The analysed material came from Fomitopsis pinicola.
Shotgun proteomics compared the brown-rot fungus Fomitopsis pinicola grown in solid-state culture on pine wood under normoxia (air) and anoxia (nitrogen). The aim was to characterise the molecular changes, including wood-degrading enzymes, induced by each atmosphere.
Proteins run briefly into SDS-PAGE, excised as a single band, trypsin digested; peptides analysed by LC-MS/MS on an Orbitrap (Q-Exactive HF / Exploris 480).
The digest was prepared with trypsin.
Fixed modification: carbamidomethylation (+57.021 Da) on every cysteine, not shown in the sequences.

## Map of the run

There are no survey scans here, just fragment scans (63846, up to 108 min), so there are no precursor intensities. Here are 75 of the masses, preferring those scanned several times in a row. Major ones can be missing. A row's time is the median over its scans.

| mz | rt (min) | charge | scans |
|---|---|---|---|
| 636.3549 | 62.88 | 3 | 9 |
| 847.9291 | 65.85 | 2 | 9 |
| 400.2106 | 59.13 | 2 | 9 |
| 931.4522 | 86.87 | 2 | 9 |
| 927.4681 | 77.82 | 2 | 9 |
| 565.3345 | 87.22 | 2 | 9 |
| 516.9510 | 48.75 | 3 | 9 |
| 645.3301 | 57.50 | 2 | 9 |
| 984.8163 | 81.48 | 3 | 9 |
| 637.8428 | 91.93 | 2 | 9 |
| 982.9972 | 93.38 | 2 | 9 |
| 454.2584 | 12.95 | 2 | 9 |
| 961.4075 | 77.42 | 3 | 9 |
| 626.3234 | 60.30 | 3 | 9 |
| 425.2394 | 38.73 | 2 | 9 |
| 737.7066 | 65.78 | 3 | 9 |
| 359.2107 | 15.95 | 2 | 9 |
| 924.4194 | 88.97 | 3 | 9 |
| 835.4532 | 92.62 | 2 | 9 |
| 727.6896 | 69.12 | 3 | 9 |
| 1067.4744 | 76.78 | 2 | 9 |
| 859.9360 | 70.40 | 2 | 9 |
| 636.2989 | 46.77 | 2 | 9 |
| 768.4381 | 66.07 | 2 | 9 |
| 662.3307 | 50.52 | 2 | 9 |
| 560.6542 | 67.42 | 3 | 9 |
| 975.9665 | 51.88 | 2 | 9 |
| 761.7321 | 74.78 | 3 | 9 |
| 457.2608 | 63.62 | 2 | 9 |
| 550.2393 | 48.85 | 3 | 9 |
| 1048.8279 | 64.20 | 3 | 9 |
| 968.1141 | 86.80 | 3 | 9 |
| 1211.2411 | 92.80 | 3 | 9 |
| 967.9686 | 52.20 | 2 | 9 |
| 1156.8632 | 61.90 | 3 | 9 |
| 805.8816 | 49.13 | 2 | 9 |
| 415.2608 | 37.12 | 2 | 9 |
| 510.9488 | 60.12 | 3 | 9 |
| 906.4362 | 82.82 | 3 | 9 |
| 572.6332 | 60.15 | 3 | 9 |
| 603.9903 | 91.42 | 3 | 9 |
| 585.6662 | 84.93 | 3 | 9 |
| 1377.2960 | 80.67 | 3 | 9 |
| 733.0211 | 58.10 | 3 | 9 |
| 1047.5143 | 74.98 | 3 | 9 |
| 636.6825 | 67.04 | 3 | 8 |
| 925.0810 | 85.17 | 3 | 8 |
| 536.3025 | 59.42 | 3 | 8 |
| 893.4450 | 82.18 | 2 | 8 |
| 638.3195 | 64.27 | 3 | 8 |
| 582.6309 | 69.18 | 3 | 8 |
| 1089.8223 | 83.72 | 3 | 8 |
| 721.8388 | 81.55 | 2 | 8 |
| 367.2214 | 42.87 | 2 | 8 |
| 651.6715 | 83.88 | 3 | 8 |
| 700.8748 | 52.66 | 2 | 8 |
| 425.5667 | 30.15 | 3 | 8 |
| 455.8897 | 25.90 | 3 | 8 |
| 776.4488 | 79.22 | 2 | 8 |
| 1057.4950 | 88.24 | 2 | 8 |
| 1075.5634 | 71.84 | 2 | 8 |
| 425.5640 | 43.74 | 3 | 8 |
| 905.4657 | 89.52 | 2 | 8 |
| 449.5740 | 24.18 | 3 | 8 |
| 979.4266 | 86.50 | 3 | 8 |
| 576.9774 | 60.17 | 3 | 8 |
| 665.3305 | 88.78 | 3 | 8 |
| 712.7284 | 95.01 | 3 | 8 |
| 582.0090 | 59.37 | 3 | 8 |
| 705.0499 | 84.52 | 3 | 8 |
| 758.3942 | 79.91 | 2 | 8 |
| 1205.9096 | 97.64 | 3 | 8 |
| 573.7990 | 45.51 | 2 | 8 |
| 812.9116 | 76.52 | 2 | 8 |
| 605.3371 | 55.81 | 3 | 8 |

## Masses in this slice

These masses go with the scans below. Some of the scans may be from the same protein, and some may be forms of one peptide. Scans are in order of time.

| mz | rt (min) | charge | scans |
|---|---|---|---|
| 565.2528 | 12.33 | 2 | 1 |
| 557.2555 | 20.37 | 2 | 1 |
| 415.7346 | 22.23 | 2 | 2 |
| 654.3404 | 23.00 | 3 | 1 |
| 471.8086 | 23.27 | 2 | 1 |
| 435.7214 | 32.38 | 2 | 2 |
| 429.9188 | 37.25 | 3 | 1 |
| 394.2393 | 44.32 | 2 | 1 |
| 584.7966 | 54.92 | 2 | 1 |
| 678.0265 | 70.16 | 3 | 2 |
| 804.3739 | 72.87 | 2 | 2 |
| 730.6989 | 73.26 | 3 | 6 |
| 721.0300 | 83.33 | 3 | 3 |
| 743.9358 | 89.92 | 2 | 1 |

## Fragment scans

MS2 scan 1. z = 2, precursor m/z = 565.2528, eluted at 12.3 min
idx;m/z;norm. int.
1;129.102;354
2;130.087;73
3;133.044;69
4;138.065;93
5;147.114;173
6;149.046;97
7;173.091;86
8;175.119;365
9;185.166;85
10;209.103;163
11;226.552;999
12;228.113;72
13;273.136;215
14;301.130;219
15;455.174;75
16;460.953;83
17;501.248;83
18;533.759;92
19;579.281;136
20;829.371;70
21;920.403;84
Possible identities:
1. HYSYPSM[Oxidation]TK - 0.90
Source protein: ABC transporter domain-containing protein (FOMPIDRAFT_59048, S8FIS7, Fomitopsis schrenkii)
Peak annotations:
  147.11 y1
  579.28 y5
  829.37 y7
  301.13 b2
  129.10 y1-18
  130.09 y1-17
  273.14 a2

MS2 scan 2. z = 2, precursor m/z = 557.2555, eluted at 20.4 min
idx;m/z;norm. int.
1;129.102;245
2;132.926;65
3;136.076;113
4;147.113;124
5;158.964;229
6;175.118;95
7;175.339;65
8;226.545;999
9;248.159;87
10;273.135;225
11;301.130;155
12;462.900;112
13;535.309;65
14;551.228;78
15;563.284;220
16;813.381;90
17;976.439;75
Relative to scan 1, this peptide measures about 15.99 Da lighter. The peaks in common include scan 1's b2 and y1. Moved by the same mass: scan 1's y5 to 563.28, y7 to 813.38.
Possible identities:
1. HYSYPSMTK - 0.99
Source protein: ABC transporter domain-containing protein (FOMPIDRAFT_59048, S8FIS7, Fomitopsis schrenkii)
Peak annotations:
  147.11 y1
  248.16 y2
  563.28 y5
  813.38 y7
  976.44 y8
  301.13 b2
  551.23 b4
  129.10 y1-18
  273.14 a2
  136.08 immonium Y

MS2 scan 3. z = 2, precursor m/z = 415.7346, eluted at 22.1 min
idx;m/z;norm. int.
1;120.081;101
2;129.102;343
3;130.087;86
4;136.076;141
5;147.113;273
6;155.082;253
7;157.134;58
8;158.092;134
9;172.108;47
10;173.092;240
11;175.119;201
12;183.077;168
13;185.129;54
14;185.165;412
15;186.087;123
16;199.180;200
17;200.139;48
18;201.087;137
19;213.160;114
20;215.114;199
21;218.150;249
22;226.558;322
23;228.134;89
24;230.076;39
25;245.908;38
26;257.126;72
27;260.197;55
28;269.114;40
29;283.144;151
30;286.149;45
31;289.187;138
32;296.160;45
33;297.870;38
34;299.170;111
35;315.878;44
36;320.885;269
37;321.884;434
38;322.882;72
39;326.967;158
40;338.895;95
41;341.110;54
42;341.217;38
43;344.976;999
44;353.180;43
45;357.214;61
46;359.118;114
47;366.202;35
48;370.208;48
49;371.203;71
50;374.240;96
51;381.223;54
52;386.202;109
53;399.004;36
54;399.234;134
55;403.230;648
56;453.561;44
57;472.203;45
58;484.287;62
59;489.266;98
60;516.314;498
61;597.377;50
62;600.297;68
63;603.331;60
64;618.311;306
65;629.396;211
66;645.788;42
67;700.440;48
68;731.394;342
Possible identities:
1. VLEDNLK - 0.99
Source protein: ABC transporter domain-containing protein (FOMPIDRAFT_59048, S8FIS7, Fomitopsis schrenkii)
Peak annotations:
  147.11 y1
  260.20 y2
  374.24 y3
  489.27 y4
  618.31 y5
  731.39 y6
  366.20 y6(2+)
  213.16 b2
  129.10 y1-18
  130.09 y1-17
  357.21 y3-17
  600.30 y5-18
  185.17 a2
Likely interfering peptide: EALINAAK, charge 2, m/z 415.24; its peaks: b2 201.09, y2 218.15, y3 289.19, y4 403.23, y5 516.31, y6 629.40, y7 700.44

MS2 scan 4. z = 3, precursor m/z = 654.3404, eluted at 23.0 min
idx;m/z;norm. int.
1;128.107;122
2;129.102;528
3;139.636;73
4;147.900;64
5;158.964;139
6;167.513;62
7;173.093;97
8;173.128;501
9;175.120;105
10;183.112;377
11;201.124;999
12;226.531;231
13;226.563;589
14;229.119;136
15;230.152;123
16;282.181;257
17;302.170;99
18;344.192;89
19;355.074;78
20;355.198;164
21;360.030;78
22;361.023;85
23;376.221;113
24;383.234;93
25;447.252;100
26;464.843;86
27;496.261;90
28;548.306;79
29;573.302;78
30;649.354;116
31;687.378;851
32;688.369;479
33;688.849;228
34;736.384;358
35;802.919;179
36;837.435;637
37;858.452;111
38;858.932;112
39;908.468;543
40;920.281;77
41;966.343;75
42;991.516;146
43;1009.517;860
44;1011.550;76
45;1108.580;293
Possible identities: unassigned

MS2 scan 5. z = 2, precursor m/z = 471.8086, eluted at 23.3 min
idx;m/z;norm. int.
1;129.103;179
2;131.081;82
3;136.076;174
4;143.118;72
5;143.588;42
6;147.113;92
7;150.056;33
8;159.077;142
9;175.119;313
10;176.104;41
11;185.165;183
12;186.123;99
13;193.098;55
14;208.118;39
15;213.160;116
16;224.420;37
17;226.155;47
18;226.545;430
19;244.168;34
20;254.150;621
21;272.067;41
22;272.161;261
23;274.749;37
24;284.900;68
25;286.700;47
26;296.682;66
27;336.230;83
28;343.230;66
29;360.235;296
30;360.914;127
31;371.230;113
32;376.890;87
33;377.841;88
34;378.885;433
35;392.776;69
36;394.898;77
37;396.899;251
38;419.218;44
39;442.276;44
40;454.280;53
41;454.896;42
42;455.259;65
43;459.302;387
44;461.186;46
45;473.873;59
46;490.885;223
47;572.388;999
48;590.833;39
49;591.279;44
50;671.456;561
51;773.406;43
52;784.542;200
Possible identities:
1. GTLVLVGKR - 0.85
2. GTLVIVGKR - 0.15
Leucine and isoleucine cannot be told apart here.
Source protein: ClpP/crotonase (FOMPIDRAFT_1117410, S8ED20, Fomitopsis schrenkii)
Peak annotations (top candidate):
  175.12 y1
  360.24 y3
  459.30 y4
  572.39 y5
  286.70 y5(2+)
  671.46 y6
  336.23 y6(2+)
  784.54 y7
  392.78 y7(2+)
  159.08 b2
  272.16 b3
  371.23 b4
  442.28 y4-17
  254.15 b3-18
  131.08 a2
  244.17 a3
  185.17 internal LV-28
  186.12 internal GK
  213.16 internal LV

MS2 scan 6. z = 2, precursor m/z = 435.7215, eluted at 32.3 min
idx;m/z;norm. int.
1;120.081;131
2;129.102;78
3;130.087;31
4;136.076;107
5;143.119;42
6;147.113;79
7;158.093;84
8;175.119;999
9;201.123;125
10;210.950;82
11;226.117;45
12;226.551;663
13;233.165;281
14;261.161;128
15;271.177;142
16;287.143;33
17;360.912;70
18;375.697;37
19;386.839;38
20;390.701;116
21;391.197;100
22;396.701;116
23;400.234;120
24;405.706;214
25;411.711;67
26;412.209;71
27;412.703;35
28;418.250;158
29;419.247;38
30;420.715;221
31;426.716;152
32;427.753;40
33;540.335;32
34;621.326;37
Possible identities: unidentified

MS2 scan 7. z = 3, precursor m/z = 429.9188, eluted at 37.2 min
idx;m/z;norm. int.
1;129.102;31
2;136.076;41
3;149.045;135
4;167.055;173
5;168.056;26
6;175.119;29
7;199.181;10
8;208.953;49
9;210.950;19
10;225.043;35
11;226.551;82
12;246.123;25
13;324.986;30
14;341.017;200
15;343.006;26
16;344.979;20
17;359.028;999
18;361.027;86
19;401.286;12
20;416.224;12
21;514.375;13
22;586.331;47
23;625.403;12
Possible identities:
1. YGKEPAQILLR - 0.90
Source protein: Aldo/keto reductase (DAEQUDRAFT_510946, A0A165TB85, Daedalea quercina)
Peak annotations:
  175.12 y1
  401.29 y3
  514.38 y4
  625.40 y5-17
  136.08 immonium Y

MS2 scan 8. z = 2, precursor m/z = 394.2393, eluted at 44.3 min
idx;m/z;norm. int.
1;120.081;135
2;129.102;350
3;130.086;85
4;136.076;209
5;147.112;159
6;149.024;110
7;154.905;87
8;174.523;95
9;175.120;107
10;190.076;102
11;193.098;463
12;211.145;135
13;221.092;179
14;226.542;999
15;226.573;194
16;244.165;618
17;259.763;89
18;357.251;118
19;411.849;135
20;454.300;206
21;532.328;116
Possible identities:
1. GYIPLPK - 0.98
Source protein: Aldo/keto reductase (DAEQUDRAFT_510946, A0A165TB85, Daedalea quercina)
Peak annotations:
  147.11 y1
  244.17 y2
  357.25 y3
  454.30 y4
  221.09 b2
  129.10 y1-18
  130.09 y1-17
  193.10 a2
  211.15 internal IP
  136.08 immonium Y

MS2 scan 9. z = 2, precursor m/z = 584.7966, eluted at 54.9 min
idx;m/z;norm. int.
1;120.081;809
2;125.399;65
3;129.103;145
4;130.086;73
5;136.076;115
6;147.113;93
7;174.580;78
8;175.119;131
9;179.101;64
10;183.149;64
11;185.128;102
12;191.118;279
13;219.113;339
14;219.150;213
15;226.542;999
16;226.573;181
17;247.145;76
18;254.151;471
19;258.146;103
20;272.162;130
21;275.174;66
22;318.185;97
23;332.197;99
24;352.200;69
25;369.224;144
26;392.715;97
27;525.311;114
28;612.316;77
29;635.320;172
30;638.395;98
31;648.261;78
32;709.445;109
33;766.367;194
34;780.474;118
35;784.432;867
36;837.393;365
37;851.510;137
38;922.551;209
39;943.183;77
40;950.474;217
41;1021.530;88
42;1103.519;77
Possible identities:
1. FAIAMSCIQK - 0.99
Source protein: ABC transporter domain-containing protein (FOMPIDRAFT_59048, S8FIS7, Fomitopsis schrenkii)
Peak annotations:
  147.11 y1
  275.17 y2
  635.32 y5
  766.37 y6
  837.39 y7
  950.47 y8
  1021.53 y9
  219.11 b2
  332.20 b3
  129.10 y1-18
  130.09 y1-17
  258.15 y2-17
  191.12 a2
  120.08 immonium F
Likely interfering peptide: FVAAAAIGVPPR, charge 2, m/z 584.85; its peaks: y1 175.12, b2 247.15, b3 318.19, y3 369.22, y6 638.40, y8 780.47, y9 851.51, y10 922.55

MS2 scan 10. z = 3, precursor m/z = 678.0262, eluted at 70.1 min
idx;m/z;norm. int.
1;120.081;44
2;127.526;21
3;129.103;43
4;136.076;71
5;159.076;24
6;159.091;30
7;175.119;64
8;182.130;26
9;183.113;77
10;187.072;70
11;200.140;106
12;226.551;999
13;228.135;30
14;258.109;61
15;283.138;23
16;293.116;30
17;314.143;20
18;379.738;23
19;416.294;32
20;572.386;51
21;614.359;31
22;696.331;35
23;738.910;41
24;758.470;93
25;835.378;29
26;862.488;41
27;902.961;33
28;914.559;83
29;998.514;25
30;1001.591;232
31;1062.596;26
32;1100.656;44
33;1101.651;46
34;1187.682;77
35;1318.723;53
Possible identities:
1. QVGEAASAMSVSGVWGVIKR - 0.99
Source protein: ClpP/crotonase (FOMPIDRAFT_1117410, S8ED20, Fomitopsis schrenkii)
Peak annotations:
  175.12 y1
  416.29 y3
  572.39 y5
  758.47 y6
  379.74 y6(2+)
  914.56 y8
  1001.59 y9
  1100.66 y10
  1187.68 y11
  1318.72 y12
  738.91 y14(2+)
  902.96 y18(2+)
  228.14 b2
  696.33 b8-18
  200.14 a2
  258.11 internal GEA
  159.09 immonium W
  1101.65 y10 13C

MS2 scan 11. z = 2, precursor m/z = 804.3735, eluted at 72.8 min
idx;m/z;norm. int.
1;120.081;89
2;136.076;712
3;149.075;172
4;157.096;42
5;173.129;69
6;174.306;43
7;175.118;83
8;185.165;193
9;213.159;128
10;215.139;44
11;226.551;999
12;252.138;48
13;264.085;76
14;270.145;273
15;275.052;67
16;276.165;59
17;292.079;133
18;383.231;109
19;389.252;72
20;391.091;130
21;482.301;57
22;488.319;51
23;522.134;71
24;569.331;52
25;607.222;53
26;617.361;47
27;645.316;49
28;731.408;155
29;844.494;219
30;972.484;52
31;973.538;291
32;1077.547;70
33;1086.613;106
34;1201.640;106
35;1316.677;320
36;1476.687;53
Possible identities:
1. MCDDLELNEVLTR - 0.99
Source protein: ABC transporter domain-containing protein (FOMPIDRAFT_59048, S8FIS7, Fomitopsis schrenkii)
Peak annotations:
  175.12 y1
  276.17 y2
  389.25 y3
  488.32 y4
  617.36 y5
  731.41 y6
  844.49 y7
  973.54 y8
  1086.61 y9
  1201.64 y10
  1316.68 y11
  1476.69 y12
  292.08 b2
  522.13 b4
  264.09 a2
  391.09 internal CDD

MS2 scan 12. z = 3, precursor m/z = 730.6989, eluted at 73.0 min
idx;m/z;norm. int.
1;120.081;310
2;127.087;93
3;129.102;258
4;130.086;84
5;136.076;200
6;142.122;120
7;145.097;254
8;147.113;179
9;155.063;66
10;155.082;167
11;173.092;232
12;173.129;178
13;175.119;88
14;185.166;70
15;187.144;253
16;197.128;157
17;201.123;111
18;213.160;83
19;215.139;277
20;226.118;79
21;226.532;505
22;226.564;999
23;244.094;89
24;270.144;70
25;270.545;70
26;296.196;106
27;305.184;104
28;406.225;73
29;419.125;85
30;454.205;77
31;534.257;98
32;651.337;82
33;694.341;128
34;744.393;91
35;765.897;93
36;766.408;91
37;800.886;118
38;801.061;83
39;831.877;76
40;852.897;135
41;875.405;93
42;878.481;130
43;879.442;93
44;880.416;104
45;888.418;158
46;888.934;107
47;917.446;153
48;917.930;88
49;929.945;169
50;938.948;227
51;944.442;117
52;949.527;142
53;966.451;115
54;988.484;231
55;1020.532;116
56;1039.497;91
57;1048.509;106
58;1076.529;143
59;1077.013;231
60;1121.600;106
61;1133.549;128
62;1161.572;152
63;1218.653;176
Possible identities: unidentified

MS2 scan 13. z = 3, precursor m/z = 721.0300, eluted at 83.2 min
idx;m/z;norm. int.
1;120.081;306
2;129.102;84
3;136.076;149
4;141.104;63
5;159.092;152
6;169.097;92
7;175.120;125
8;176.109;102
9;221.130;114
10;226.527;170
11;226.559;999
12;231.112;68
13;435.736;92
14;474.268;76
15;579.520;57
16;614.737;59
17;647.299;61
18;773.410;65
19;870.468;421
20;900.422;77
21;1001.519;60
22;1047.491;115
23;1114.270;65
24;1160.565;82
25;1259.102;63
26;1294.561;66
Possible identities:
1. FTEQFVSHALMPALDAVER - 0.90
Source protein: ClpP/crotonase (FOMPIDRAFT_1117410, S8ED20, Fomitopsis schrenkii)
Peak annotations:
  175.12 y1
  474.27 y4
  773.41 y7
  870.47 y8
  435.74 y8(2+)
  1001.52 y9
  1047.49 b9
  1160.57 b10
  231.11 b2-18
  221.13 a2
  141.10 internal PA-28
  169.10 internal PA
  120.08 immonium F

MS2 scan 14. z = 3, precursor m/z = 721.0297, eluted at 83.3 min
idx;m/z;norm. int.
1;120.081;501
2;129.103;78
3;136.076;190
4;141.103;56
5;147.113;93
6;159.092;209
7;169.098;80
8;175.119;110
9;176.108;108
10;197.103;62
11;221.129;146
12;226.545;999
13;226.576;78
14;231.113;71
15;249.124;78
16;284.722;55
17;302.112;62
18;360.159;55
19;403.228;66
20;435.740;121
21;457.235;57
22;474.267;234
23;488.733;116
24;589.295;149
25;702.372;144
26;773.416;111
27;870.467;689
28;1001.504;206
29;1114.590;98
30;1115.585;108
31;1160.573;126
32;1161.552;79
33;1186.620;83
Same precursor as scan 13 and at about the same time. Shared peaks include scan 13's b10, y1, y4, y7, y8, y8(2+) and y9.
Possible identities:
1. FTEQFVSHALMPALDAVER - 0.99
Source protein: ClpP/crotonase (FOMPIDRAFT_1117410, S8ED20, Fomitopsis schrenkii)
Peak annotations:
  175.12 y1
  403.23 y3
  474.27 y4
  589.30 y5
  702.37 y6
  773.42 y7
  870.47 y8
  435.74 y8(2+)
  1001.50 y9
  1114.59 y10
  249.12 b2
  488.73 b8(2+)
  1160.57 b10
  457.24 y4-17
  231.11 b2-18
  360.16 b3-18
  221.13 a2
  141.10 internal PA-28
  169.10 internal PA
  120.08 immonium F
  1115.59 y10 13C

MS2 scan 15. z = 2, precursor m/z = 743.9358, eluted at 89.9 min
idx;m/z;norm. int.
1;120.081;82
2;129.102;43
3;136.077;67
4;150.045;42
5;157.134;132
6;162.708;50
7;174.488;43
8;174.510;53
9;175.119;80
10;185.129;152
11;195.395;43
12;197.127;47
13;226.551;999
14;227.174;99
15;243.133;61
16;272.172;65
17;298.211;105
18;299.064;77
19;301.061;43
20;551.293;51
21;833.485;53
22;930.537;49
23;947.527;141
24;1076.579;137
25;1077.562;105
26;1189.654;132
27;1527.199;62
Possible identities:
1. ALILENTFLSLPR - 0.50
2. AIILENTFLSLPR - 0.50
Leucine and isoleucine cannot be told apart here.
Source protein: Alpha/beta-hydrolase (DAEQUDRAFT_732376, A0A165LNY6, Daedalea quercina)
Peak annotations (top candidate):
  175.12 y1
  272.17 y2
  833.49 y7
  947.53 y8
  1076.58 y9
  1189.65 y10
  185.13 b2
  298.21 b3
  157.13 a2
  120.08 immonium F

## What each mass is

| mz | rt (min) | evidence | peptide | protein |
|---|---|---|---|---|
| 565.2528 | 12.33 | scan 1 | HYSYPSM[Oxidation]TK | ABC transporter domain-containing protein (S8FIS7) |
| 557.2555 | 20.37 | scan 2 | HYSYPSMTK | ABC transporter domain-containing protein (S8FIS7) |
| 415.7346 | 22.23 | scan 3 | VLEDNLK | ABC transporter domain-containing protein (S8FIS7) |
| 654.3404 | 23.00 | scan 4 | unlabelled | - |
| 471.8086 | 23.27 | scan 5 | GTLVLVGKR | ClpP/crotonase (S8ED20) |
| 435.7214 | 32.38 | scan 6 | unlabelled | - |
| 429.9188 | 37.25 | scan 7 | YGKEPAQILLR | Aldo/keto reductase (A0A165TB85) |
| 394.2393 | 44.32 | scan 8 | GYIPLPK | Aldo/keto reductase (A0A165TB85) |
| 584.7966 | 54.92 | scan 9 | FAIAMSCIQK | ABC transporter domain-containing protein (S8FIS7) |
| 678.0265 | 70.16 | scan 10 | QVGEAASAMSVSGVWGVIKR | ClpP/crotonase (S8ED20) |
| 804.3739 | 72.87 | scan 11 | MCDDLELNEVLTR | ABC transporter domain-containing protein (S8FIS7) |
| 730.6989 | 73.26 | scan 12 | unlabelled | - |
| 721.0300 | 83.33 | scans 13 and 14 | FTEQFVSHALMPALDAVER | ClpP/crotonase (S8ED20) |
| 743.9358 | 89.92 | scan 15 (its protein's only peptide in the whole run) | ALILENTFLSLPR (I or L uncertain) | Alpha/beta-hydrolase (A0A165LNY6) (rests on one peptide) |

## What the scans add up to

- Scans 1, 2, 3, 9 and 11: 4 peptides of ABC transporter domain-containing protein (FOMPIDRAFT_59048, S8FIS7, Fomitopsis schrenkii). These scans cover residues 14-20, 57-69, 82-91 and 204-212 of its 346 residues.
- Scans 5, 10, 13 and 14: 3 peptides of ClpP/crotonase (FOMPIDRAFT_1117410, S8ED20, Fomitopsis schrenkii). These scans cover residues 36-54, 74-82 and 227-246 of its 276 residues.
- Scans 7 and 8: 2 peptides of Aldo/keto reductase (DAEQUDRAFT_510946, A0A165TB85, Daedalea quercina). These scans cover residues 197-207 and 213-219 of its 262 residues.